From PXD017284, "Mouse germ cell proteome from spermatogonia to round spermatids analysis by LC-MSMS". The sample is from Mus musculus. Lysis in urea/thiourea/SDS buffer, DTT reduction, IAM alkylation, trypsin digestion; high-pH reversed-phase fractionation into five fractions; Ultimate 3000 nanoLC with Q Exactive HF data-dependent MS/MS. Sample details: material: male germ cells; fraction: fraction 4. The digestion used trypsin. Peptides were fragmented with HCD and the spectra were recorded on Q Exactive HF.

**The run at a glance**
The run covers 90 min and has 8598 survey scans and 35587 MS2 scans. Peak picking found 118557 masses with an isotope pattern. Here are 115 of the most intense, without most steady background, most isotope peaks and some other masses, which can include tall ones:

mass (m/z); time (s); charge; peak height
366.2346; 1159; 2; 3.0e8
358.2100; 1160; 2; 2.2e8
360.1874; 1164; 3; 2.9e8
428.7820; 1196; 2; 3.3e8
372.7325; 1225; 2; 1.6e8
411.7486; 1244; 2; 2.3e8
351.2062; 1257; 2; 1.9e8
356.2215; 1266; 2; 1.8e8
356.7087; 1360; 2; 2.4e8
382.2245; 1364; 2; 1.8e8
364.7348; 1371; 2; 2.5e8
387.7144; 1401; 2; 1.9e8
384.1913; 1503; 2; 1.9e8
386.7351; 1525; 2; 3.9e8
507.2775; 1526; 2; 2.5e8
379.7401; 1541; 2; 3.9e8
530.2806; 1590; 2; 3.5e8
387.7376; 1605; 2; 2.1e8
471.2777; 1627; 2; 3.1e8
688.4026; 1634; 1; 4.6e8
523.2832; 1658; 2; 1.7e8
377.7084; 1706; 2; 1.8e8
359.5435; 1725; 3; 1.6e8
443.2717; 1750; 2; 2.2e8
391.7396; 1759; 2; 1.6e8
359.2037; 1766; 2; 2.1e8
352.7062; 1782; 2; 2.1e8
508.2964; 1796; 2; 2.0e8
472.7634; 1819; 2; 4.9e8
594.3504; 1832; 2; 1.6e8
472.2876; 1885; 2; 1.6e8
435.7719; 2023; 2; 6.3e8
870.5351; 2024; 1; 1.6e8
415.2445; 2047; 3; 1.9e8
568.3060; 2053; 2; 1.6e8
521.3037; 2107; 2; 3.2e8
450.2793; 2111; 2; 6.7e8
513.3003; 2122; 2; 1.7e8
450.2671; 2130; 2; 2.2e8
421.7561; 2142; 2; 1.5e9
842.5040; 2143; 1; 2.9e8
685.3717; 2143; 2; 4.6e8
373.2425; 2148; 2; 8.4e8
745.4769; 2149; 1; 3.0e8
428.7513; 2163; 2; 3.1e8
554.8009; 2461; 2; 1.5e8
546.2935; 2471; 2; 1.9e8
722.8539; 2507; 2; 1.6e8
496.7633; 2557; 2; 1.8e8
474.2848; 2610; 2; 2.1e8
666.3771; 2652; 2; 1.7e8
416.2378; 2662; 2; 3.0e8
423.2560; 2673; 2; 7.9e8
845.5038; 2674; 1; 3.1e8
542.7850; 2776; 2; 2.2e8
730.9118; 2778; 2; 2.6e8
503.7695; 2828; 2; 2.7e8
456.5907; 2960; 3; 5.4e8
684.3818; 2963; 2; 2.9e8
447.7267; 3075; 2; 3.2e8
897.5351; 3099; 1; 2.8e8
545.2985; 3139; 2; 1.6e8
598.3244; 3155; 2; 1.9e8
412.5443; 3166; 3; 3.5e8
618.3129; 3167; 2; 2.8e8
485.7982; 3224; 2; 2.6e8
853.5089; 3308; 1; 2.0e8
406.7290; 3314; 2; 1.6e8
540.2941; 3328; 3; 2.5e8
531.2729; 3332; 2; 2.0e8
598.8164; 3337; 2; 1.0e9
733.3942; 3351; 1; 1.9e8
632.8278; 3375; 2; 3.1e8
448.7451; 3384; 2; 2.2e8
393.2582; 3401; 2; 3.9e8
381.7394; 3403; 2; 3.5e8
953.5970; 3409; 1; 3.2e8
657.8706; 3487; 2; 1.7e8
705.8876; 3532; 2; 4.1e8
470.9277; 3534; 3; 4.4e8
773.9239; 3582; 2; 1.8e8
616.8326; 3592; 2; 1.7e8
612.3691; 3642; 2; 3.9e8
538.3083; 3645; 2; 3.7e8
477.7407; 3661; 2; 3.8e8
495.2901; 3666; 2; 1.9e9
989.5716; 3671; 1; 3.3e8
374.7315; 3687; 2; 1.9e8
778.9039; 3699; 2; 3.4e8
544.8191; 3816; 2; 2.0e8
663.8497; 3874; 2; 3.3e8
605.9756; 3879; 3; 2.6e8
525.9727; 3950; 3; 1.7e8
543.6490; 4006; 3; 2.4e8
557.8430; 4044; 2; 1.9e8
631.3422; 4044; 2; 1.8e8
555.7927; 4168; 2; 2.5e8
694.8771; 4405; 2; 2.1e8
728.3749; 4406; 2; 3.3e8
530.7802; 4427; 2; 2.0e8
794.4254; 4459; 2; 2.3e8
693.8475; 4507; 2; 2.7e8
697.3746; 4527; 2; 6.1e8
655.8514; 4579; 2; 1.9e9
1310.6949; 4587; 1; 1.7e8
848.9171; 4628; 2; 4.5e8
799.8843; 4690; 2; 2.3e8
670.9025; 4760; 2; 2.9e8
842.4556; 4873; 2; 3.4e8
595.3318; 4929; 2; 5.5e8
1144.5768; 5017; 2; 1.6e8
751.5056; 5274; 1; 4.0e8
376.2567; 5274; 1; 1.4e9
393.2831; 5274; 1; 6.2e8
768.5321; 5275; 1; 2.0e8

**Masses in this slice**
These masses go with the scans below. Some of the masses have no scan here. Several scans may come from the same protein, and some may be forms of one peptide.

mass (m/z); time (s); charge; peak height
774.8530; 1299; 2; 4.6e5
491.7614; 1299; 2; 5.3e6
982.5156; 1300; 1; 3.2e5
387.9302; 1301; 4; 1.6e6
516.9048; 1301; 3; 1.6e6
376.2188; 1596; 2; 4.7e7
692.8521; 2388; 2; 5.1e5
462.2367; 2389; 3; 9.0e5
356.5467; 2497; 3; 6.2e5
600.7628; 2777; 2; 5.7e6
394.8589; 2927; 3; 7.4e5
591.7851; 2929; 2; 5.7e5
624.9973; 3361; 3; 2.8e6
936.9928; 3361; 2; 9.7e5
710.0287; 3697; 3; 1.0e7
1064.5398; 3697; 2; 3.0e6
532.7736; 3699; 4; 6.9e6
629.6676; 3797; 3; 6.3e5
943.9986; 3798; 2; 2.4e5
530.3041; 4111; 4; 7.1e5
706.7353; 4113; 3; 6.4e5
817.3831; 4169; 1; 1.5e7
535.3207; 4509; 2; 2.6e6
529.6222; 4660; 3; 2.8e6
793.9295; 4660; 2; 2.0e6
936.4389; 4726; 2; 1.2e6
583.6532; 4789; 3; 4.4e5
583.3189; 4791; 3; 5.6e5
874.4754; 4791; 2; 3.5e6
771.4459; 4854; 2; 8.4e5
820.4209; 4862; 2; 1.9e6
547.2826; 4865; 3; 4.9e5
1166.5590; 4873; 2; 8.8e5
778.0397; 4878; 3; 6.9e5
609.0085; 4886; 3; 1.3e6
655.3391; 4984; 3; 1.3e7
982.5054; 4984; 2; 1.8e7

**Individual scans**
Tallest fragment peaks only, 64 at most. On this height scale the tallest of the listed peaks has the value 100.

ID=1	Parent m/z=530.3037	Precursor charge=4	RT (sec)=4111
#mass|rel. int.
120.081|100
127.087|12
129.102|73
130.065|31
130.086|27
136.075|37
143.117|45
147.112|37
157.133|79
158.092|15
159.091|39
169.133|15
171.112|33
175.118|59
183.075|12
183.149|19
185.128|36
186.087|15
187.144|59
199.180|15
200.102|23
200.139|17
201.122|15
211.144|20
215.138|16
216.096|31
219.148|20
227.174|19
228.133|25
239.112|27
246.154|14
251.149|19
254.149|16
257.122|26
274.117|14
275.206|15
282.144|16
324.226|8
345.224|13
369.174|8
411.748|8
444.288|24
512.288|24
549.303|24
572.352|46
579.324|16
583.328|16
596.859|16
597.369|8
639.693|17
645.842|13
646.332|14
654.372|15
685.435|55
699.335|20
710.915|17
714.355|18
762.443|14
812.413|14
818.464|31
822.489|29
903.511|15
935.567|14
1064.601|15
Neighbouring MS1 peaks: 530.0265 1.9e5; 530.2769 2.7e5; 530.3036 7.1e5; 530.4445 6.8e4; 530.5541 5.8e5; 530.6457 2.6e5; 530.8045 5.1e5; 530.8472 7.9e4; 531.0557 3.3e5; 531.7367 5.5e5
Fragment ions:
y1 +R: 175.12
y2 +A: 246.15
y3 +V: 345.22
y4 +V: 444.29
y5 +Q: 572.35
y6 +L: 685.44
y7 +H: 822.49
y7^2: 411.75
y8 +L: 935.57
y9 +E: 1064.60
y10^2 +K: 596.86
y11^2 +D: 654.37
y12^2 +L: 710.92
y14^2 +SQ: 818.46
y16^2 +GI: 903.51
b2 +LA: 185.13
y1-NH3: 158.09
a2: 157.13
internal AQG: 257.12
Leading candidate: LAQGISQLDKELHLQVVAR
Conf.: confident, 99%
From: Conserved oligomeric Golgi complex subunit 5 (Cog5, Q8C0L8)

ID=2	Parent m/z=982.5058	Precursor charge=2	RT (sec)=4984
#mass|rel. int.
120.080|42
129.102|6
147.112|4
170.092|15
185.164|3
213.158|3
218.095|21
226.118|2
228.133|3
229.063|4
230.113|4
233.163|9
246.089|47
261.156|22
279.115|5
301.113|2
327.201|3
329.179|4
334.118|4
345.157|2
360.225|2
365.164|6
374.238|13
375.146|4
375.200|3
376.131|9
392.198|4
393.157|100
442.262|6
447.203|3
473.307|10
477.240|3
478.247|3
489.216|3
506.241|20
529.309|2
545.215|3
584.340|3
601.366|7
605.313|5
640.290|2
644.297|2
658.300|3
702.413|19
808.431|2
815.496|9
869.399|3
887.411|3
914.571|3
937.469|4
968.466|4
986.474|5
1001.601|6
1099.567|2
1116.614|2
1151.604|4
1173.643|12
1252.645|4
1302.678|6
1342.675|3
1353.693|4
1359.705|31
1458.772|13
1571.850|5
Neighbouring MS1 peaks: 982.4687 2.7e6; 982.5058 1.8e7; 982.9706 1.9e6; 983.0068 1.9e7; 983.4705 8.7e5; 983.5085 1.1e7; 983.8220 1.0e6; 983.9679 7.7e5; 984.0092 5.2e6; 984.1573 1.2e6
Fragment ions:
y1 +K: 147.11
y2 +N: 261.16
y3 +L: 374.24
y4 +V: 473.31
y5 +Q: 601.37
y6 +T: 702.41
y7 +I: 815.50
y8 +V: 914.57
y9 +S: 1001.60
y10 +D: 1116.61
y11 +G: 1173.64
y12 +E: 1302.68
y13 +G: 1359.71
y14 +V: 1458.77
y15 +L: 1571.85
b2 +NM: 246.09
b3 +F: 393.16
b4 +L: 506.24
b5 +V: 605.31
y1-H2O: 129.10
y5-NH3: 584.34
y13-NH3: 1342.68
b2-NH3: 229.06
b3-H2O: 375.15
b3-NH3: 376.13
b4-NH3: 489.22
a2: 218.10
a3: 365.16
a4: 478.25
internal LV-CO: 185.16
internal LV: 213.16
internal QV: 228.13
internal TQ: 230.11
internal MF: 279.12
internal VLN: 327.20
internal TQV: 329.18
internal FLV: 360.23
internal MFL: 392.20
internal VITQ: 442.26
imm F: 120.08
Leading candidate: NMFLVGEGDSVITQVLNK
Conf.: confident, 99%
From: PC4 and SFRS1-interacting protein (Psip1, Q99JF8)
Probably mixed in: FAGGDYTTTIEAFISASGR (2+), giving y5 477.24, y8 808.43, y9 937.47, y11 1151.60, y12 1252.65, y13 1353.69

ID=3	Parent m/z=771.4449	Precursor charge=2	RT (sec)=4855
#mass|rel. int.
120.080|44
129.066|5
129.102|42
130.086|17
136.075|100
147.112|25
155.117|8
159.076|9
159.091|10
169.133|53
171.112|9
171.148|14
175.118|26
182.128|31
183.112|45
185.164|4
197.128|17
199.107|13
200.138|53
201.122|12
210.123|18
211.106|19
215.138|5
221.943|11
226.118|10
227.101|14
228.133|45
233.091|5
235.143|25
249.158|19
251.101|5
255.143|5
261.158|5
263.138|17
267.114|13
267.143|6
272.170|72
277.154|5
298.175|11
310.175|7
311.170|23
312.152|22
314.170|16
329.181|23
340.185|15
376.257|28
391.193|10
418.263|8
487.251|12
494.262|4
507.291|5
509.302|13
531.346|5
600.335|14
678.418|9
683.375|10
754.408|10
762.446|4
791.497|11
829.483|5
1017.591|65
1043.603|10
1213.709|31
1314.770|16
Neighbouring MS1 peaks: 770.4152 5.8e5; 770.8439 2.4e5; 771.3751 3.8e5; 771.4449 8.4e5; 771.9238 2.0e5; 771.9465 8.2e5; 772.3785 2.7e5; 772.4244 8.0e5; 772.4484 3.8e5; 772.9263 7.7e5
Fragment ions:
y1 +K: 147.11
y4 +TAV: 418.26
y5 +L: 531.35
y6 +F: 678.42
y7 +L: 791.50
y9 +PE: 1017.59
y9^2: 509.30
y11 +PV: 1213.71
y12 +T: 1314.77
b2 +QV: 228.13
b3 +T: 329.18
y1-H2O: 129.10
y1-NH3: 130.09
b2-H2O: 210.12
b2-NH3: 211.11
b3-H2O: 311.17
b3-NH3: 312.15
b5-H2O: 507.29
a2: 200.14
precursor-H2O^2: 762.45
internal VTP: 298.18
internal PEL: 340.19
internal PELF: 487.25
internal PELFL: 600.34
internal PVPELF: 683.38
imm F: 120.08
Leading candidate: QVTPVPELFLTAVK
Conf.: confident, 99%
From: Presequence protease, mitochondrial (Pitrm1, Q8K411)

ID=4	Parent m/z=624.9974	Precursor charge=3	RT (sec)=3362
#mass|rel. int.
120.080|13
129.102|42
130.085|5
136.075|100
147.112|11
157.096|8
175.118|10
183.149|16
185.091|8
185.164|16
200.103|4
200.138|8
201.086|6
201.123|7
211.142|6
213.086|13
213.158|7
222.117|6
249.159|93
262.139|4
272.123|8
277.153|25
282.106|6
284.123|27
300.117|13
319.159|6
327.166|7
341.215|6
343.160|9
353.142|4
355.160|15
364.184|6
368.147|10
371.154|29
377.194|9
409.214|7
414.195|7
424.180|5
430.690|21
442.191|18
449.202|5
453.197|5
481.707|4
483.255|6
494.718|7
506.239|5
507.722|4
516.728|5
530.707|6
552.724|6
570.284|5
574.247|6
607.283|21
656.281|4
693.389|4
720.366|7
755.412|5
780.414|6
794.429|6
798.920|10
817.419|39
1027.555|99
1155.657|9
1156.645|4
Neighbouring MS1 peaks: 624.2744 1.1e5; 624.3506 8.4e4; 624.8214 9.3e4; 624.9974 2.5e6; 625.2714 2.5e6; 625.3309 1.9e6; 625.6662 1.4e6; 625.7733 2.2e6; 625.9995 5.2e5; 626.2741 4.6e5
Fragment ions:
y1 +R: 175.12
y3 +AM: 377.19
y4 +E: 506.24
y5 +T: 607.28
y6 +I: 720.37
y7 +P: 817.42
y7^2: 409.21
y9 +PI: 1027.56
y10 +K: 1155.66
y14^2: 755.41
y15^2 +S: 798.92
b2 +YI: 277.15
b3 +S: 364.18
a2: 249.16
internal SP-CO: 157.10
internal PI-CO: 183.15
internal SP: 185.09
internal AK: 200.14
internal EA: 201.09
internal IS: 201.12
internal PI: 211.14
internal PD: 213.09
internal SPD-H2O: 282.11
internal PDA: 284.12
internal SPD: 300.12
internal PDAA: 355.16
internal SPDA: 371.15
internal PDAAK: 483.26
imm Y: 136.08
Leading candidate: YISPDAAKPIPITEAMR
Conf.: confident, 99%
From: A-kinase anchor protein 10, mitochondrial (Akap10, O88845)

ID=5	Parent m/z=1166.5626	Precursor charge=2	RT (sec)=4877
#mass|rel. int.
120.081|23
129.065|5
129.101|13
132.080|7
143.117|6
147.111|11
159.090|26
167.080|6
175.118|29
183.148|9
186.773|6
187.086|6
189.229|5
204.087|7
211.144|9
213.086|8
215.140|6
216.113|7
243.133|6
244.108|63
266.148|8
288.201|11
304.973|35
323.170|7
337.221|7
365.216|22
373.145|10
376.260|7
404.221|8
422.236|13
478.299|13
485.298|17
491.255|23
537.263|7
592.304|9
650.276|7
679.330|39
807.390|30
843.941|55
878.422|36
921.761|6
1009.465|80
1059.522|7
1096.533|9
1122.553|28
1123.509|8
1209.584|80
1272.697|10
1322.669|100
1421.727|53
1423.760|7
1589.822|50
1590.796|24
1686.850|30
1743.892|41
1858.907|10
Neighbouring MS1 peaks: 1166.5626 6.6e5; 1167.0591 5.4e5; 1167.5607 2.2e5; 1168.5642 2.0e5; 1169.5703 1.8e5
Fragment ions:
y1 +R: 175.12
y3 +TQ: 404.22
y4 +S: 491.26
y5 +T: 592.30
y6 +S: 679.33
y7 +Q: 807.39
y8 +A: 878.42
y9 +M: 1009.47
y10 +I: 1122.55
y11 +S: 1209.58
y12 +L: 1322.67
y13 +V: 1421.73
y15 +PA: 1589.82
y16 +P: 1686.85
y16^2: 843.94
y17 +G: 1743.89
y18 +D: 1858.91
b2 +GW: 244.11
b3 +E: 373.15
a2: 216.11
internal PPA: 266.15
internal GPPA: 323.17
internal PPAV: 365.22
internal PPAVL: 478.30
imm W: 159.09
Leading candidate: GWETDGPPAVLSIMAQSTSTQR
Conf.: confident, 99%
From: E3 ubiquitin-protein ligase UBR4 (Ubr4, A2AN08)

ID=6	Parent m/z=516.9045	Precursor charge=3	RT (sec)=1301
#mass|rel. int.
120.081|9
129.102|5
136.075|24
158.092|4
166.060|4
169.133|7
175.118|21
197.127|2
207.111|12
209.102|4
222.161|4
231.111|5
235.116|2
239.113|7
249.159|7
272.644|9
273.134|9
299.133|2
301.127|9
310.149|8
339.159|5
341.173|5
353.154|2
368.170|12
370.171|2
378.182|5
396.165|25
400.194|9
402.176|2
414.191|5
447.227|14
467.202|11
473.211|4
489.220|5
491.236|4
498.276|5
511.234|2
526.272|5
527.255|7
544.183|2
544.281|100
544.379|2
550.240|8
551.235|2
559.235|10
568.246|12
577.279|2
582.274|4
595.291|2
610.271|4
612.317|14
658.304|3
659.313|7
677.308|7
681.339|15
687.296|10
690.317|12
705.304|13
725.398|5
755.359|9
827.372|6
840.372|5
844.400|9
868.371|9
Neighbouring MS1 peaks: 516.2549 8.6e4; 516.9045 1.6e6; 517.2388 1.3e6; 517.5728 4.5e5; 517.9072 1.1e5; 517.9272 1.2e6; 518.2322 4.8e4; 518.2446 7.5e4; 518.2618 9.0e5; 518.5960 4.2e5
Fragment ions:
y1 +R: 175.12
y4 +SNA: 447.23
y5 +P: 544.28
y5^2: 272.64
y6 +H: 681.34
y6^2: 341.17
y7 +Y: 844.40
y8^2 +H: 491.24
y10^2 +AT: 577.28
b3 +[Gln->pyro-Glu]-QFH: 396.17
b4 +A: 467.20
b5 +T: 568.25
b6 +H: 705.30
b6^2: 353.15
b7 +Y: 868.37
y1-NH3: 158.09
y5-H2O: 526.27
y5-NH3: 527.26
y7-NH3: 827.37
y7-NH3^2: 414.19
b5-H2O: 550.24
b6-H2O: 687.30
a2: 231.11
a3: 368.17
a6: 677.31
a7: 840.37
precursor-NH3^3: 511.23
internal HA: 209.10
internal HP: 235.12
internal TH: 239.11
internal HY-CO: 273.13
internal PSN: 299.13
internal HY: 301.13
internal HAT: 310.15
internal PSNA: 370.17
internal THY: 402.18
internal ATHY: 473.21
imm F: 120.08
imm Y: 136.08
Leading candidate: [Gln->pyro-Glu]-QFHATHYHPSNAR
Conf.: confident, 99%
From: Presequence protease, mitochondrial (Pitrm1, Q8K411)

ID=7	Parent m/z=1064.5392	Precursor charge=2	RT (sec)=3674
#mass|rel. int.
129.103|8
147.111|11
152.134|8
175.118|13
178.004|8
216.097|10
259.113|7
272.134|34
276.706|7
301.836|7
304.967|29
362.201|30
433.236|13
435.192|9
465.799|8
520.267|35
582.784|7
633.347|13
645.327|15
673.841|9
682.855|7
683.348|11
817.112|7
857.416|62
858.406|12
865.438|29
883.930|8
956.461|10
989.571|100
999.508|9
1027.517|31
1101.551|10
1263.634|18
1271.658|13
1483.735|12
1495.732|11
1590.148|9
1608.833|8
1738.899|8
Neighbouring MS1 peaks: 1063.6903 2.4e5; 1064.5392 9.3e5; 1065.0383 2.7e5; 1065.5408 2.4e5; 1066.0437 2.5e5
Fragment ions:
y1 +K: 147.11
y3 +SQ: 362.20
y4 +A: 433.24
y5 +S: 520.27
y6 +L: 633.35
y8 +TM: 865.44
y10 +HV: 1101.55
y12 +VA: 1271.66
y14 +PD: 1483.74
b2 +RD: 272.13
b3 +Y: 435.19
b5 +PL: 645.33
b7 +PD: 857.42
b8 +V: 956.46
b9 +A: 1027.52
b10^2 +H: 582.78
b11 +V: 1263.63
b12^2 +T: 682.86
b13 +M: 1495.73
b14 +L: 1608.83
b16^2 +SA: 883.93
y1-H2O: 129.10
b12-H2O^2: 673.84
internal SQ: 216.10
Leading candidate: RDYPLPDVAHVTMLSASQK
Conf.: confident, 99%
From: Cytochrome c oxidase subunit 4 isoform 1, mitochondrial (Cox4i1, P19783)

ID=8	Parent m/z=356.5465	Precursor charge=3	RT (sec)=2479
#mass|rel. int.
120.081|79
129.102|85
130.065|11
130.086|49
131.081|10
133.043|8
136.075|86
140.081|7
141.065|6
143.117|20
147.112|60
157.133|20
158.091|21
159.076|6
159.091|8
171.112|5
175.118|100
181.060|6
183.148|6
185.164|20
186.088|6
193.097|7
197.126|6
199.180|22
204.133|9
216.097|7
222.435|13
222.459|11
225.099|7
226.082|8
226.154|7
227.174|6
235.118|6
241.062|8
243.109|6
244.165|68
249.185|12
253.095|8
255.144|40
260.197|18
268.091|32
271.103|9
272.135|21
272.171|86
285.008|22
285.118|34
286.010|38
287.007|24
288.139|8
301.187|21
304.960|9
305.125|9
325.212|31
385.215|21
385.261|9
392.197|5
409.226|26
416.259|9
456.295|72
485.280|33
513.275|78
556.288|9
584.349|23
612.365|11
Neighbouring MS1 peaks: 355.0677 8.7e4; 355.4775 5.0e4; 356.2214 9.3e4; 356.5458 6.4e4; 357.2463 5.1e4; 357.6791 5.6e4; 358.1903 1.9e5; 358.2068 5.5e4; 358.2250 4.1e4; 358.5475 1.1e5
Fragment ions:
y1 +R: 175.12
y2 +P: 272.17
y3 +L: 385.26
y4 +A: 456.30
b2 +RD: 272.14
b3 +L: 385.22
b5 +AG: 513.28
y1-NH3: 158.09
y2-NH3: 255.14
a5: 485.28
Leading candidate: RDLAGVALPR
Conf.: confident, 99%
From: WD repeat-containing protein 90 (Wdr90, Q6ZPG2)

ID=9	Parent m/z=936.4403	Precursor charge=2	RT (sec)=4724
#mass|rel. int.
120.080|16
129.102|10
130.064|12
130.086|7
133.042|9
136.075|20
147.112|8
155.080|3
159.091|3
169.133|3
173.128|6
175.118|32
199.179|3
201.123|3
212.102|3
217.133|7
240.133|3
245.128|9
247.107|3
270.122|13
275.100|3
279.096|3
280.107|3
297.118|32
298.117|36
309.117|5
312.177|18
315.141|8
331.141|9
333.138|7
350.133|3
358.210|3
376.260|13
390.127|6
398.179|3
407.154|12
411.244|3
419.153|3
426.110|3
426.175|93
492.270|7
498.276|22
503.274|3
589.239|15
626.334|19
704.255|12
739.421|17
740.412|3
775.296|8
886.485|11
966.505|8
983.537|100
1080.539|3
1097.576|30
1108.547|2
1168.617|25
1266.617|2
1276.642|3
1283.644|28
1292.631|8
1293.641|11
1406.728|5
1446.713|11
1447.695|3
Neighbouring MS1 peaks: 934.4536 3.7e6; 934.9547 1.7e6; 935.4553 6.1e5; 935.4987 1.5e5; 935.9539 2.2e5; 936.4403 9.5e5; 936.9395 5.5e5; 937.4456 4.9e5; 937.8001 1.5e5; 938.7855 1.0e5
Fragment ions:
y1 +R: 175.12
y2 +H: 312.18
y3 +V: 411.24
y4 +S: 498.28
y5 +Q: 626.33
y6 +L: 739.42
y7 +F: 886.49
y8 +P: 983.54
y8^2: 492.27
y9 +N: 1097.58
y10 +A: 1168.62
y11 +D: 1283.64
y12 +Y: 1446.71
b2 +[Gln->pyro-Glu]-QW: 298.12
b3 +Q: 426.18
b4 +Y: 589.24
b6 +DA: 775.30
y8-NH3: 966.51
y11-NH3: 1266.62
b2-H2O: 280.11
a2: 270.12
a3: 398.18
internal NP: 212.10
internal PF-CO: 217.13
internal PF: 245.13
internal YD: 279.10
internal WQ: 315.14
internal YDA: 350.13
internal PFL: 358.21
internal QYD: 407.15
imm F: 120.08
imm Y: 136.08
imm W: 159.09
Leading candidate: [Gln->pyro-Glu]-QWQYDANPFLQSVHR
Conf.: confident, 99%
From: Mediator of RNA polymerase II transcription subunit 15 (Med15, Q924H2)

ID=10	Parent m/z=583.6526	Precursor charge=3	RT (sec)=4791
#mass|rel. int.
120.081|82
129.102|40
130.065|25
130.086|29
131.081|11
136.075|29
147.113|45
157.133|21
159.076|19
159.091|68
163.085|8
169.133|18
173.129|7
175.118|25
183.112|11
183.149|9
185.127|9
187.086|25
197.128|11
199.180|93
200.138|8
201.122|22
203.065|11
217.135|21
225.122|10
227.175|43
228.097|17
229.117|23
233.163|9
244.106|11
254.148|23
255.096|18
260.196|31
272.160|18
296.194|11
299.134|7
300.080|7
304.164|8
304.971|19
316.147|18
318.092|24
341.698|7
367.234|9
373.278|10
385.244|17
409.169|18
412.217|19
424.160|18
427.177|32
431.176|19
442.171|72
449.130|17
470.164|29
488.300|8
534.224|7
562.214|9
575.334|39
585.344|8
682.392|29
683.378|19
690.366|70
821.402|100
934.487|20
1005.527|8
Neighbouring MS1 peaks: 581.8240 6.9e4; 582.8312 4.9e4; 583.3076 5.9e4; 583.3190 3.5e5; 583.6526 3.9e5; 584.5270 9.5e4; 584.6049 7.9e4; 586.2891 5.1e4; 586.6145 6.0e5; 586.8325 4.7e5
Fragment ions:
y1 +K: 147.11
y2 +L: 260.20
y3 +L: 373.28
y4 +D: 488.30
y5 +S: 575.33
y6 +D: 690.37
y7 +M: 821.40
y8 +I: 934.49
y9 +A: 1005.53
b2 +LL: 227.18
b4 +SA: 385.24
y1-H2O: 129.10
y1-NH3: 130.09
b3-H2O: 296.19
b4-H2O: 367.23
a2: 199.18
internal LSA-H2O: 254.15
internal LSA: 272.16
internal DSD-H2O: 300.08
internal SDL: 316.15
internal DSD: 318.09
internal DSDL: 431.18
internal MDSD: 449.13
Leading candidate: LLSAIGTSAIMDSDLLK selected as M+1
Conf.: confident, 99%
From: Histone-lysine N-methyltransferase SETD1A (Setd1a, E9PYH6)

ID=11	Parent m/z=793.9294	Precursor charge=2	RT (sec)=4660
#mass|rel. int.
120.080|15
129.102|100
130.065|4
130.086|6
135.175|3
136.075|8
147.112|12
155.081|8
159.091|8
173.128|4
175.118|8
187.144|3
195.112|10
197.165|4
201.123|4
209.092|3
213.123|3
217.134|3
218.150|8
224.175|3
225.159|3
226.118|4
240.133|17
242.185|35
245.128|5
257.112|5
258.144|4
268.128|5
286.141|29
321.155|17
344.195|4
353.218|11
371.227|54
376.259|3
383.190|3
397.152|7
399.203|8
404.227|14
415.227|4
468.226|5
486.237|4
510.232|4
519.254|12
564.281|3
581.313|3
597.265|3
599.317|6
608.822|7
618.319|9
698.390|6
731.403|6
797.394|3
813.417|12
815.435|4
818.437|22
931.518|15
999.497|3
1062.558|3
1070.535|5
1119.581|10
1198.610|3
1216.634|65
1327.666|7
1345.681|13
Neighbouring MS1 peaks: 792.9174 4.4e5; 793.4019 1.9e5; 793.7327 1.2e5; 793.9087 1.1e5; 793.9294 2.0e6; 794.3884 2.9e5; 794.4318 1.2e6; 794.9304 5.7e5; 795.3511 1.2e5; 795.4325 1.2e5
Fragment ions:
y1 +K: 147.11
y2 +A: 218.15
y3 +W: 404.23
y4 +D: 519.25
y5 +V: 618.32
y6 +L: 731.40
y7 +S: 818.44
y8 +L: 931.52
y9 +M: 1062.56
y10 +G: 1119.58
y11 +P: 1216.63
y11^2: 608.82
y12 +E: 1345.68
b2 +LK: 242.19
b3 +E: 371.23
y1-H2O: 129.10
y1-NH3: 130.09
y2-NH3: 201.12
y12-H2O: 1327.67
b2-H2O: 224.18
b2-NH3: 225.16
b3-H2O: 353.22
internal PG: 155.08
internal KE-H2O: 240.13
internal KE: 258.14
internal PGML: 399.20
internal PGMLS: 486.24
internal PGMLSL: 599.32
imm W: 159.09
Leading candidate: LKEPGMLSLVDWAK
Conf.: confident, 99%
From: Histone-lysine N-methyltransferase SETD1A (Setd1a, E9PYH6)

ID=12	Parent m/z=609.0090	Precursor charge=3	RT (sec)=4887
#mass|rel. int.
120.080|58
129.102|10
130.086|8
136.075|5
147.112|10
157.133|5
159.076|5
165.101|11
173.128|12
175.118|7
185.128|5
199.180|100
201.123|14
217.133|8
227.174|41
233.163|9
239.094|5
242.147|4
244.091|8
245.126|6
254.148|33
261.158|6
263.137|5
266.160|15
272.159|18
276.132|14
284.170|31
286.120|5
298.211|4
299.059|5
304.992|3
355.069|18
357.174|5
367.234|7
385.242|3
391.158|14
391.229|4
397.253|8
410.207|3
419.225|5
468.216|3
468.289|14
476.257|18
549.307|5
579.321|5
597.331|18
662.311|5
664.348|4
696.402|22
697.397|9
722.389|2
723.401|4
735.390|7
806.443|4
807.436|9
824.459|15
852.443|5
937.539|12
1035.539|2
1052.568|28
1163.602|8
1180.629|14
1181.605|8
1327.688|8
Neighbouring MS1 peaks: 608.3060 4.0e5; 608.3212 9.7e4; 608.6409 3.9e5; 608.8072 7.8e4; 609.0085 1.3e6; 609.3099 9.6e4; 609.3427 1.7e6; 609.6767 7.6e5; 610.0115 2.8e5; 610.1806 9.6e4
Fragment ions:
y1 +K: 147.11
y2 +H: 284.17
y3 +L: 397.25
y4 +A: 468.29
y5 +E: 597.33
y6 +V: 696.40
y7 +Q: 824.46
y8 +L: 937.54
y9 +D: 1052.57
y10 +Q: 1180.63
y11 +F: 1327.69
y11^2: 664.35
b2 +LL: 227.17
b3 +A: 298.21
b4 +S: 385.24
y1-H2O: 129.10
y1-NH3: 130.09
y2-H2O: 266.16
y5-H2O: 579.32
y7-H2O: 806.44
y7-NH3: 807.44
y9-NH3: 1035.54
y10-NH3: 1163.60
b4-H2O: 367.23
a2: 199.18
internal LA-CO: 157.13
internal AS: 159.08
internal SL-CO: 173.13
internal LA: 185.13
internal SL: 201.12
internal LF-CO: 233.16
internal LQ: 242.15
internal QD: 244.09
internal LAS-H2O: 254.15
internal LF: 261.16
internal LAS: 272.16
internal FQ: 276.13
internal QDL: 357.17
internal FQD: 391.16
internal ASLF: 419.23
imm F: 120.08
Leading candidate: LLASLFQDLQVEALHK
Conf.: confident, 99%
From: E3 ubiquitin-protein ligase UBR4 (Ubr4, A2AN08)

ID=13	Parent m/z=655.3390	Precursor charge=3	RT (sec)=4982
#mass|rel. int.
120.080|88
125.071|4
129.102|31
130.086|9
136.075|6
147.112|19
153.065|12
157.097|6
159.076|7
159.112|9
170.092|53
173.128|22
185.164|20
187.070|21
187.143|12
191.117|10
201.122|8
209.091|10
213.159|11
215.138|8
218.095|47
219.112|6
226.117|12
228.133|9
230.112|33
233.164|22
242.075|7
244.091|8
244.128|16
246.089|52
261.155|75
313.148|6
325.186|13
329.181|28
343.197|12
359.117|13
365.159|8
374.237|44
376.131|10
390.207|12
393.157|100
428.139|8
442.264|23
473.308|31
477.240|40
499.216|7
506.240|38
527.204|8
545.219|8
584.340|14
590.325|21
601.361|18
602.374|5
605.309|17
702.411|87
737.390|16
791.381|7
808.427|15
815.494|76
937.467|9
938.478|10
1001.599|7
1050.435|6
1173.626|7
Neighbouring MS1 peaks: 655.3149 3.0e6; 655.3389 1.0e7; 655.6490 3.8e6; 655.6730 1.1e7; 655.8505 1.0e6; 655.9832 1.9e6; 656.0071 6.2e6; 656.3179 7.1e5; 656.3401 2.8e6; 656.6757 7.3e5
Same neutral mass as scan 2, at another charge and at about the same time. Recurring here: that scan's y1, y2, y3, y4, y5, y6, y7 and y9.
Fragment ions:
y1 +K: 147.11
y2 +N: 261.16
y3 +L: 374.24
y4 +V: 473.31
y5 +Q: 601.36
y6 +T: 702.41
y7 +I: 815.49
y9 +SV: 1001.60
b2 +NM: 246.09
b3 +F: 393.16
b4 +L: 506.24
b5 +V: 605.31
y1-H2O: 129.10
y1-NH3: 130.09
y2-NH3: 244.13
y5-NH3: 584.34
y6-NH3^2: 343.20
b3-NH3: 376.13
a2: 218.10
a3: 365.16
internal VG: 157.10
internal GE-CO: 159.08
internal LV-CO: 185.16
internal GE: 187.07
internal IT-CO: 187.14
internal LV: 213.16
internal IT: 215.14
internal QV: 228.13
internal TQ: 230.11
internal GEG: 244.09
internal TQV: 329.18
internal GEGD: 359.12
internal VITQ: 442.26
imm F: 120.08
Leading candidate: NMFLVGEGDSVITQVLNK
Conf.: confident, 99%
From: PC4 and SFRS1-interacting protein (Psip1, Q99JF8)
Probably mixed in: FAGGDYTTTIEAFISASGR (3+), giving b2 219.11, y4 390.21, y5 477.24, y6 590.33, y7 737.39, y8 808.43, y9 937.47

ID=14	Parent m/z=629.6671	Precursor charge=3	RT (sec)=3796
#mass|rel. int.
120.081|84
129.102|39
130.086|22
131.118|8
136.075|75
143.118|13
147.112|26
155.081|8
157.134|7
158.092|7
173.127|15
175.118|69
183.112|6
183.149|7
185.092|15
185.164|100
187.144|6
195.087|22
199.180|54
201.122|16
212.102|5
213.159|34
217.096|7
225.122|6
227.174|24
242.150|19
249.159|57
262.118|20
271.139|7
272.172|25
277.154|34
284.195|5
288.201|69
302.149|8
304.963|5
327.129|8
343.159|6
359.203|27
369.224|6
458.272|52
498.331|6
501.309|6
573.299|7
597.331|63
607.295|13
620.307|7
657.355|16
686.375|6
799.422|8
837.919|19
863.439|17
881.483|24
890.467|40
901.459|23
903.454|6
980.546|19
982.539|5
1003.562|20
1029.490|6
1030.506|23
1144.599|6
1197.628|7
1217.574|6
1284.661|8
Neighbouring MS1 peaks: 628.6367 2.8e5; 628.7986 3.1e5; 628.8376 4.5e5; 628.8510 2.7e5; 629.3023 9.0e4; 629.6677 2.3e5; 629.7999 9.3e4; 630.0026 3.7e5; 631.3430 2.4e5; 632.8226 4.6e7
Fragment ions:
y1 +R: 175.12
y3 +PS: 359.20
y4 +V: 458.27
y5 +D: 573.30
y6 +L: 686.38
y8 +GF: 890.47
y9 +L: 1003.56
y11 +GH: 1197.63
y12 +S: 1284.66
y16^2: 837.92
b2 +VL: 213.16
y1-NH3: 158.09
a2: 185.16
imm F: 120.08
Leading candidate: VLSTTTSGHLGFLDVPSR
Conf.: confident, 99%
From: WD repeat-containing protein 90 (Wdr90, Q6ZPG2)

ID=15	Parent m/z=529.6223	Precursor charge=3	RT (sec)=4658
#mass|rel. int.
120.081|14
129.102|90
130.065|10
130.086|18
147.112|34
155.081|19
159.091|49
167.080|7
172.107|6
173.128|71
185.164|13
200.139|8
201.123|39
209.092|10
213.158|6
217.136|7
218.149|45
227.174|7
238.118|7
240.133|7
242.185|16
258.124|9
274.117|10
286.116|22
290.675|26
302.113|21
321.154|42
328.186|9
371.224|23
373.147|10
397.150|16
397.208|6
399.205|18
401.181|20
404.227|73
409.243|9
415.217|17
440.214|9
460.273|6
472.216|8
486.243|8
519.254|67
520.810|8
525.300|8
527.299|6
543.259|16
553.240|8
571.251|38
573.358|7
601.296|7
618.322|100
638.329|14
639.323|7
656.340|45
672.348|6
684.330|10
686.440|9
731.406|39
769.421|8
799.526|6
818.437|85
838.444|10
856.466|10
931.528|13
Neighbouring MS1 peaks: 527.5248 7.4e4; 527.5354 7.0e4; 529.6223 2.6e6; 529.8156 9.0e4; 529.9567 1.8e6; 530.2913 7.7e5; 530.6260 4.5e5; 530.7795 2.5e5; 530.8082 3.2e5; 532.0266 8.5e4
Same neutral mass as scan 11, at another charge and at about the same time. Recurring here: that scan's y1, y2, y3, y4, y5, y6, y7 and y8.
Fragment ions:
y1 +K: 147.11
y2 +A: 218.15
y3 +W: 404.23
y4 +D: 519.25
y5 +V: 618.32
y6 +L: 731.41
y7 +S: 818.44
y8 +L: 931.53
b2 +LK: 242.19
b3 +E: 371.22
b5 +PG: 525.30
b6 +M: 656.34
b7 +L: 769.42
y1-H2O: 129.10
y1-NH3: 130.09
y2-H2O: 200.14
y2-NH3: 201.12
y5-NH3: 601.30
b6-H2O: 638.33
b8-H2O: 838.44
internal PG: 155.08
internal LV-CO: 185.16
internal LV: 213.16
internal WA: 258.12
internal DW-CO: 274.12
internal DW: 302.11
internal LVD: 328.19
internal DWA: 373.15
internal PGML: 399.21
internal VDW: 401.18
internal SLVD: 415.22
internal VDWA: 472.22
imm W: 159.09
Leading candidate: LKEPGMLSLVDWAK
Conf.: confident, 99%
From: Histone-lysine N-methyltransferase SETD1A (Setd1a, E9PYH6)

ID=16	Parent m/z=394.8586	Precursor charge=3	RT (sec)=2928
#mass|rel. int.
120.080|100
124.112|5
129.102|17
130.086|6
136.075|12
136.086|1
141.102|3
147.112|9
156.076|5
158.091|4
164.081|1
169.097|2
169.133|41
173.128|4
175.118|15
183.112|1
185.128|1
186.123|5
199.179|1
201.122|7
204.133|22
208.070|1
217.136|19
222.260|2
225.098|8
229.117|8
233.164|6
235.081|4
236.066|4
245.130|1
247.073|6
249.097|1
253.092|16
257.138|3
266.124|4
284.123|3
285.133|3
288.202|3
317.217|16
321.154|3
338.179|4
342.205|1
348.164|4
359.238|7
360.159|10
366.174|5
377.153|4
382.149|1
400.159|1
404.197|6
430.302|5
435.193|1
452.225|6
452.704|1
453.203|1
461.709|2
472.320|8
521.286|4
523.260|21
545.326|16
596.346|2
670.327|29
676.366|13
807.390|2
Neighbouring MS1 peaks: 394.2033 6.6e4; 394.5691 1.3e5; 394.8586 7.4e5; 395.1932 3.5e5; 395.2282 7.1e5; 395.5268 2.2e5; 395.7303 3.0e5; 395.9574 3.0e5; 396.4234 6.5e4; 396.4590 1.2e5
Fragment ions:
y1 +R: 175.12
y2 +Y: 338.18
y3 +N: 452.23
y4 +A: 523.26
y5 +F: 670.33
y6 +H: 807.39
y6^2: 404.20
y7^2 +N[Deamidated]: 461.71
b6^2: 366.17
y1-NH3: 158.09
y2-NH3: 321.15
y3-NH3: 435.19
a2: 233.16
internal LN[Deamidated]-CO: 201.12
internal N[Deamidated]H-CO: 225.10
internal LN[Deamidated]: 229.12
internal N[Deamidated]H: 253.09
internal HF-CO: 257.14
internal HF: 285.13
internal N[Deamidated]HF: 400.16
imm F: 120.08
imm Y: 136.08
Leading candidate: FLN[Deamidated]HFANYR
Conf.: confident, 99%
From: NADH dehydrogenase [ubiquinone] 1 alpha subcomplex subunit 9, mitochondrial (Ndufa9, Q9DC69)

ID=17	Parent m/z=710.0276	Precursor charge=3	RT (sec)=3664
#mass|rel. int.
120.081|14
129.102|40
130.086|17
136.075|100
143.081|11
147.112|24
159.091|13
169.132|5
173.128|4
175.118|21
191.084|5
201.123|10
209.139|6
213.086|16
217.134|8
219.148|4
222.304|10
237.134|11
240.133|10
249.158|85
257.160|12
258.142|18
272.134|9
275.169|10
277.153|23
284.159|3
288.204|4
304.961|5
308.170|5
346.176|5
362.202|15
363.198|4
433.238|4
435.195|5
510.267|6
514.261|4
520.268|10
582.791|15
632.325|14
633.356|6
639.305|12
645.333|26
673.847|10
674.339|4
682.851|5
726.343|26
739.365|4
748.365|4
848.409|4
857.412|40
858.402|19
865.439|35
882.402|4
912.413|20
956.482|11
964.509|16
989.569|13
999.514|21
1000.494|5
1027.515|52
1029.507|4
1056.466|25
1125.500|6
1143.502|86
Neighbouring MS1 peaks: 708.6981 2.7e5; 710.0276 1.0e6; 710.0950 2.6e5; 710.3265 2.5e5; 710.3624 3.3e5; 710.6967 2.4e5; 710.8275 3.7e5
Same neutral mass as scan 7, in a different charge state and at about the same time. The peaks in common include that scan's b10^2, b12^2, y1, y3, y4, y5, y6 and y8.
Fragment ions:
y1 +K: 147.11
y2 +Q: 275.17
y3 +S: 362.20
y4 +A: 433.24
y5 +S: 520.27
y6 +L: 633.36
y8 +TM: 865.44
y9 +V: 964.51
b2 +RD: 272.13
b3 +Y: 435.20
b5 +PL: 645.33
b7 +PD: 857.41
b8 +V: 956.48
b9 +A: 1027.52
b9^2: 514.26
b10^2 +H: 582.79
b11^2 +V: 632.33
b12^2 +T: 682.85
b13^2 +M: 748.37
y1-H2O: 129.10
y1-NH3: 130.09
y2-H2O: 257.16
y2-NH3: 258.14
y8-NH3: 848.41
b12-H2O^2: 673.85
b12-NH3^2: 674.34
b13-H2O^2: 739.37
a9: 999.51
internal VT-CO: 173.13
internal VT: 201.12
internal HV-CO: 209.14
internal PD: 213.09
internal HV: 237.13
internal VAH: 308.17
internal TML: 346.18
imm Y: 136.08
Leading candidate: RDYPLPDVAHVTMLSASQK
Conf.: confident, 99%
From: Cytochrome c oxidase subunit 4 isoform 1, mitochondrial (Cox4i1, P19783)
Probably mixed in: YLSGSWSEFSTR (2+), giving y1 175.12, b2 277.15, y3 363.20, y4 510.27, y5 639.31, y6 726.34, y7 912.41, y9 1056.47, y10 1143.50

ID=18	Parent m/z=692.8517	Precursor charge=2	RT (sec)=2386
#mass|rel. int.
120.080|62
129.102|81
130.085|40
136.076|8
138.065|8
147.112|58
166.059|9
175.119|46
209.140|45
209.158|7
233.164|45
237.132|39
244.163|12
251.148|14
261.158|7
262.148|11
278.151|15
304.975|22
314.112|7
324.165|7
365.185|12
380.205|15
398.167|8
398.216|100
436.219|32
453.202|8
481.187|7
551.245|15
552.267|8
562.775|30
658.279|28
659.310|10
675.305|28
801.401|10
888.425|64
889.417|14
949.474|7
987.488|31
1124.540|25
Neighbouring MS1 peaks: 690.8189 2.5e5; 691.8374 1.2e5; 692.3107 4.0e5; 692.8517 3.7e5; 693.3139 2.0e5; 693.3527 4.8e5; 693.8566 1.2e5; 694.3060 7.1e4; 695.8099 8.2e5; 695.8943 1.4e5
Fragment ions:
y1 +K: 147.11
y2 +M: 278.15
y3 +S: 365.19
y4 +A: 436.22
y5 +N[Deamidated]: 551.25
y8 +SHL: 888.43
y9 +V: 987.49
y10 +H: 1124.54
y10^2: 562.78
b2 +FI: 261.16
b3 +H: 398.22
b8: 949.47
y1-H2O: 129.10
y1-NH3: 130.09
b3-H2O: 380.21
a2: 233.16
internal HV-CO: 209.14
internal HV: 237.13
internal IH: 251.15
internal HVS: 324.17
imm F: 120.08
Leading candidate: FIHVSHLN[Deamidated]ASMK
Conf.: confident, 99%
From: NADH dehydrogenase [ubiquinone] 1 alpha subcomplex subunit 9, mitochondrial (Ndufa9, Q9DC69)

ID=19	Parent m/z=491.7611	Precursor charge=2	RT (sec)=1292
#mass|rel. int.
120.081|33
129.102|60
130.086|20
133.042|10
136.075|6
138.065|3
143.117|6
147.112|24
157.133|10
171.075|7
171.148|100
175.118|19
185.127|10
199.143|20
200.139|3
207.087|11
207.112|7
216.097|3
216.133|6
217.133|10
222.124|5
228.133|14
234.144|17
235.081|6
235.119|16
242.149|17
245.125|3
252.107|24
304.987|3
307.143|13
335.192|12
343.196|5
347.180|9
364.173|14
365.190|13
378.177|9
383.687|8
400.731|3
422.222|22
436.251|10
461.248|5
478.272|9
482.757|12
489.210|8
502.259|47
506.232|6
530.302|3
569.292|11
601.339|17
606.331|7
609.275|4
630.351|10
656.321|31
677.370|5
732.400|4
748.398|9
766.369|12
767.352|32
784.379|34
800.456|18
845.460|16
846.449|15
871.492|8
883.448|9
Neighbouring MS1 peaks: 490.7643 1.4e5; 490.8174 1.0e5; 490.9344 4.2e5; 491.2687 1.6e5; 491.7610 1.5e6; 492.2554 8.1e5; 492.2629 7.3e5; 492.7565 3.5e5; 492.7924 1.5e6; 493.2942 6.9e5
Fragment ions:
y1 +K: 147.11
y2 +S: 234.14
y3 +T: 335.19
y4 +S: 422.22
y5 +F: 569.29
y6 +S: 656.32
y7 +Q: 784.38
y8 +V: 883.45
b2 +VV: 199.14
y1-H2O: 129.10
y1-NH3: 130.09
y2-H2O: 216.13
y7-H2O: 766.37
y7-NH3: 767.35
y7-H2O^2: 383.69
a2: 171.15
precursor-H2O^2: 482.76
internal VQ-CO: 200.14
internal QS: 216.10
internal VQ: 228.13
imm F: 120.08
Leading candidate: VVQSFSTSK
Conf.: confident, 99%
From: YEATS domain-containing protein 2 (Yeats2, Q3TUF7)
Probably mixed in: HNLLQAC[Carbamidomethyl]K (2+), giving b2 252.11, y2 307.14, b3 365.19, y3 378.18, b4 478.27, y4 506.23, b5 606.33, b6 677.37, y6 732.40, y7 846.45

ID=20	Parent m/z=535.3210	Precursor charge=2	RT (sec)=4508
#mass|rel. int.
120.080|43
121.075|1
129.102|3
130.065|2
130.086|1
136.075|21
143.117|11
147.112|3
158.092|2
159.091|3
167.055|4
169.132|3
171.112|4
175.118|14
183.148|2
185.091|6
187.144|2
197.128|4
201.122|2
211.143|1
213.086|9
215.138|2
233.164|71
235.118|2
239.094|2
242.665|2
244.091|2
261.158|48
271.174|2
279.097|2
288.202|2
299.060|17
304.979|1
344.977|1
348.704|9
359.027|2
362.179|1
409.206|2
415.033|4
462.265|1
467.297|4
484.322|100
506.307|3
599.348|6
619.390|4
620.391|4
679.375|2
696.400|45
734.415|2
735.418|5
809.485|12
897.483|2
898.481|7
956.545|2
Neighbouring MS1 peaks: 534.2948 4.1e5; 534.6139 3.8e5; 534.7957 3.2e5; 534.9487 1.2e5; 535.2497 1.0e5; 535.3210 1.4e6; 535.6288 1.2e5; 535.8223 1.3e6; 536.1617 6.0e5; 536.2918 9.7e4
Fragment ions:
y1 +R: 175.12
y2 +L: 288.20
y4 +PV: 484.32
y4^2: 242.67
y5 +D: 599.35
y6 +P: 696.40
y6^2: 348.70
y7 +L: 809.49
y8 +F: 956.55
b2 +LF: 261.16
y1-NH3: 158.09
y2-NH3: 271.17
y4-NH3: 467.30
y6-NH3: 679.38
a2: 233.16
internal PV-CO: 169.13
internal LP-CO: 183.15
internal PD-CO: 185.09
internal PV: 197.13
internal LP: 211.14
internal PD: 213.09
internal PDPV: 409.21
imm F: 120.08
Leading candidate: LFLPDPVLR
Conf.: confident, 99%
From: WD repeat-containing protein 90 (Wdr90, Q6ZPG2)

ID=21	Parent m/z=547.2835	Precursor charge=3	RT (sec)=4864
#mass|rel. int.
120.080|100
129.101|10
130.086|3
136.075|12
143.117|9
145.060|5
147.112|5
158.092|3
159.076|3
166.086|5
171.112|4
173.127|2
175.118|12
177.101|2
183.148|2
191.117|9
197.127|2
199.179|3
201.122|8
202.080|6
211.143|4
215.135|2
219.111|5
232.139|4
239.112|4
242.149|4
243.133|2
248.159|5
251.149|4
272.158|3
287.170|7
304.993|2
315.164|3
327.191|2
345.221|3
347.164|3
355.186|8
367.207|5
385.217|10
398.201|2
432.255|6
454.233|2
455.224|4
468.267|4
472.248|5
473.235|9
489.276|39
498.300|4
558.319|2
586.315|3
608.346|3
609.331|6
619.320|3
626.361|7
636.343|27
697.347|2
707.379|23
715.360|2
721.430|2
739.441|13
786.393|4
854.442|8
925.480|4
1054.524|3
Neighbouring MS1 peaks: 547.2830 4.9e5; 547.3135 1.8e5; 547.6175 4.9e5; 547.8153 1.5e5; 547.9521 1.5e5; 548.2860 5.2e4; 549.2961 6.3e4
Fragment ions:
y1 +R: 175.12
y3 +GL: 345.22
y4 +S: 432.26
y5 +G: 489.28
y6 +F: 636.34
y7 +A: 707.38
y8 +F: 854.44
y9 +A: 925.48
y10 +E: 1054.52
b2 +SG: 145.06
b3 +G: 202.08
b4 +I: 315.16
b6 +TG: 473.24
b7 +I: 586.32
b8 +E: 715.36
b9 +A: 786.39
y1-NH3: 158.09
y5-NH3: 472.25
y6-NH3: 619.32
b5-H2O: 398.20
b6-H2O: 455.22
b8-H2O: 697.35
a4: 287.17
a7: 558.32
internal GI-CO: 143.12
internal TG: 159.08
internal GI: 171.11
internal AF-CO: 191.12
internal IT-H2O: 197.13
internal IT: 215.14
internal AF: 219.11
internal IE: 243.13
internal GIT: 272.16
imm F: 120.08
Leading candidate: SGGITGIEAFAFGSGLR
Conf.: confident, 99%
From: Histone-lysine N-methyltransferase SETD1A (Setd1a, E9PYH6)

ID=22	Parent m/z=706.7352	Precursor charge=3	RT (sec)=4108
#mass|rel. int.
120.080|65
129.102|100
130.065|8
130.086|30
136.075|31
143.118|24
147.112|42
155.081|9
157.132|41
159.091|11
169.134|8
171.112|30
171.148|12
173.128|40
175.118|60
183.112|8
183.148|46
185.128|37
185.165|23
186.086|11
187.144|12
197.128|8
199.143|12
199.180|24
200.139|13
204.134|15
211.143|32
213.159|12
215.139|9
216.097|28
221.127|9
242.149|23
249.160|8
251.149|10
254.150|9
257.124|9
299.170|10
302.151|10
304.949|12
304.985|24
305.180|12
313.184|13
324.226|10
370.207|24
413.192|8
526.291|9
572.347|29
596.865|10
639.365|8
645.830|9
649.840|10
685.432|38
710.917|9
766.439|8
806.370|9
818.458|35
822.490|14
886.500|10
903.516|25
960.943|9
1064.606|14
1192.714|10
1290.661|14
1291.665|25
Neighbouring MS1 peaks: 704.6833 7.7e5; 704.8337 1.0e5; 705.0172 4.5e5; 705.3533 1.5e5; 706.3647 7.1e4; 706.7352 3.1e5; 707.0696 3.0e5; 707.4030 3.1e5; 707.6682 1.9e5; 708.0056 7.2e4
Same neutral mass as scan 1, at another charge and at about the same time. Shared peaks include that scan's y5, y6, y7, y9, y10^2, y12^2, y14^2 and y16^2.
Fragment ions:
y1 +R: 175.12
y5: 572.35
y6 +L: 685.43
y7 +H: 822.49
y9 +EL: 1064.61
y10 +K: 1192.71
y10^2: 596.87
y12^2 +LD: 710.92
y14^2 +SQ: 818.46
y16^2 +GI: 903.52
b2 +LA: 185.13
b3 +Q: 313.18
b4 +G: 370.21
y13-NH3^2: 766.44
a2: 157.13
internal AQG: 257.12
internal QGI: 299.17
Leading candidate: LAQGISQLDKELHLQVVAR
Conf.: confident, 99%
From: Conserved oligomeric Golgi complex subunit 5 (Cog5, Q8C0L8)

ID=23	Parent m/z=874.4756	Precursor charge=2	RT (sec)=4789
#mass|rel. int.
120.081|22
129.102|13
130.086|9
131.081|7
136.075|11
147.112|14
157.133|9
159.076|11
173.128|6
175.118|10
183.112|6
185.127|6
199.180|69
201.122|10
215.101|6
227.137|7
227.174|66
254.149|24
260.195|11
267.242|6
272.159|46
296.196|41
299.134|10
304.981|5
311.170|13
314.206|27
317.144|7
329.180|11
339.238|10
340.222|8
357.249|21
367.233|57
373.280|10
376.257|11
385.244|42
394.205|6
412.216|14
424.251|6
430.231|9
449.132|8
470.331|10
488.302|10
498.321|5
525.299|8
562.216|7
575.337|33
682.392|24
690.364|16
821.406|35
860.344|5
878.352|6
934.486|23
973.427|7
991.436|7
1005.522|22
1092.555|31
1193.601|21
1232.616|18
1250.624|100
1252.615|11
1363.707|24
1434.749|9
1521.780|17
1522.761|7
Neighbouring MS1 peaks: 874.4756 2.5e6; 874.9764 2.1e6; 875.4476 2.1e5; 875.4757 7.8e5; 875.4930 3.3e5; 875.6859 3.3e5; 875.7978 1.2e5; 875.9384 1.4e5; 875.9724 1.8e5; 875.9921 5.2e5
Fragment ions:
y1 +K: 147.11
y2 +L: 260.20
y3 +L: 373.28
y4 +D: 488.30
y5 +S: 575.34
y6 +D: 690.36
y7 +M: 821.41
y8 +I: 934.49
y9 +A: 1005.52
y10 +S: 1092.56
y11 +T: 1193.60
y12 +G: 1250.62
y13 +I: 1363.71
y14 +A: 1434.75
y15 +S: 1521.78
b2 +LL: 227.17
b3 +S: 314.21
b4 +A: 385.24
b5 +I: 498.32
y1-H2O: 129.10
y1-NH3: 130.09
y12-H2O: 1232.62
b3-H2O: 296.20
b4-H2O: 367.23
a2: 199.18
a4: 357.25
a5: 470.33
internal SA-CO: 131.08
internal AI-CO: 157.13
internal SA: 159.08
internal LS-CO: 173.13
internal LS-H2O: 183.11
internal AI: 185.13
internal LS: 201.12
internal LSA-H2O: 254.15
internal LSA: 272.16
internal GTSA: 317.14
internal SAIG: 329.18
internal MDSD: 449.13
Leading candidate: LLSAIGTSAIMDSDLLK
Conf.: confident, 99%
From: Histone-lysine N-methyltransferase SETD1A (Setd1a, E9PYH6)

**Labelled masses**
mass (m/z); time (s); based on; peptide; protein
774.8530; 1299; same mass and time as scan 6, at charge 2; [Gln->pyro-Glu]-QFHATHYHPSNAR; Pitrm1
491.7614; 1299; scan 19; VVQSFSTSK; Yeats2
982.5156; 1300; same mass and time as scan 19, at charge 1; VVQSFSTSK; Yeats2
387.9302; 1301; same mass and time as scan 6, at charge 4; [Gln->pyro-Glu]-QFHATHYHPSNAR; Pitrm1
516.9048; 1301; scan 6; [Gln->pyro-Glu]-QFHATHYHPSNAR; Pitrm1
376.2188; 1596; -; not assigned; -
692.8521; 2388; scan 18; FIHVSHLN[Deamidated]ASMK; Ndufa9
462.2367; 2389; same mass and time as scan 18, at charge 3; FIHVSHLN[Deamidated]ASMK; Ndufa9
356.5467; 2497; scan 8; RDLAGVALPR; Wdr90
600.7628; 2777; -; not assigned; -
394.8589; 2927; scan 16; FLN[Deamidated]HFANYR; Ndufa9
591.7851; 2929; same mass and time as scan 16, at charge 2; FLN[Deamidated]HFANYR; Ndufa9
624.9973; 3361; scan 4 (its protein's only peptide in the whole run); YISPDAAKPIPITEAMR; Akap10 (rests on one peptide)
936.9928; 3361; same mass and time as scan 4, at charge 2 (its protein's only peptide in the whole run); YISPDAAKPIPITEAMR; Akap10 (rests on one peptide)
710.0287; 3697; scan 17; RDYPLPDVAHVTMLSASQK; Cox4i1
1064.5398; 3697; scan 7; RDYPLPDVAHVTMLSASQK; Cox4i1
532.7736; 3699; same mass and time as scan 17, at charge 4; RDYPLPDVAHVTMLSASQK; Cox4i1
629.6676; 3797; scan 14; VLSTTTSGHLGFLDVPSR; Wdr90
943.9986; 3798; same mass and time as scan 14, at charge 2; VLSTTTSGHLGFLDVPSR; Wdr90
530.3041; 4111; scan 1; LAQGISQLDKELHLQVVAR; Cog5
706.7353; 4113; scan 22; LAQGISQLDKELHLQVVAR; Cog5
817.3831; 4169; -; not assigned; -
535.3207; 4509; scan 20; LFLPDPVLR; Wdr90
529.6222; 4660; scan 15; LKEPGMLSLVDWAK; Setd1a
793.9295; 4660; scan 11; LKEPGMLSLVDWAK; Setd1a
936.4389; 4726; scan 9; [Gln->pyro-Glu]-QWQYDANPFLQSVHR; Med15
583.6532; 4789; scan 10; LLSAIGTSAIMDSDLLK selected as M+1; Setd1a
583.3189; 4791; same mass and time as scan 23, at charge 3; LLSAIGTSAIMDSDLLK; Setd1a
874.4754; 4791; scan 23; LLSAIGTSAIMDSDLLK; Setd1a
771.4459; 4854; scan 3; QVTPVPELFLTAVK; Pitrm1
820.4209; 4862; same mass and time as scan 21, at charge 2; SGGITGIEAFAFGSGLR; Setd1a
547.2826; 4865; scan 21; SGGITGIEAFAFGSGLR; Setd1a
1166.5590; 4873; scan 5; GWETDGPPAVLSIMAQSTSTQR; Ubr4
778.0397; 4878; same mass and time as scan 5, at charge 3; GWETDGPPAVLSIMAQSTSTQR; Ubr4
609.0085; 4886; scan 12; LLASLFQDLQVEALHK; Ubr4
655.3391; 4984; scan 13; NMFLVGEGDSVITQVLNK; Psip1
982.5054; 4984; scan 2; NMFLVGEGDSVITQVLNK; Psip1

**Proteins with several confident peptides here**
- Scans 3 and 6: 2 peptides of Presequence protease, mitochondrial (Pitrm1, Q8K411). These scans cover residues 53-66 and 252-264 of its 1036 residues.
- Scans 5 and 12: 2 peptides of E3 ubiquitin-protein ligase UBR4 (Ubr4, A2AN08). These scans cover residues 483-520 of its 5180 residues.
- Scans 8, 14 and 20: 3 peptides of WD repeat-containing protein 90 (Wdr90, Q6ZPG2). These scans cover residues 187-196, 414-422 and 735-752 of its 1874 residues.
- Scans 10, 11, 15, 21 and 23: 3 peptides of Histone-lysine N-methyltransferase SETD1A (Setd1a, E9PYH6). These scans cover residues 870-900 and 1552-1568 of its 1716 residues.
- Scans 16 and 18: 2 peptides of NADH dehydrogenase [ubiquinone] 1 alpha subcomplex subunit 9, mitochondrial (Ndufa9, Q9DC69). These scans cover residues 164-175 and 213-221 of its 377 residues.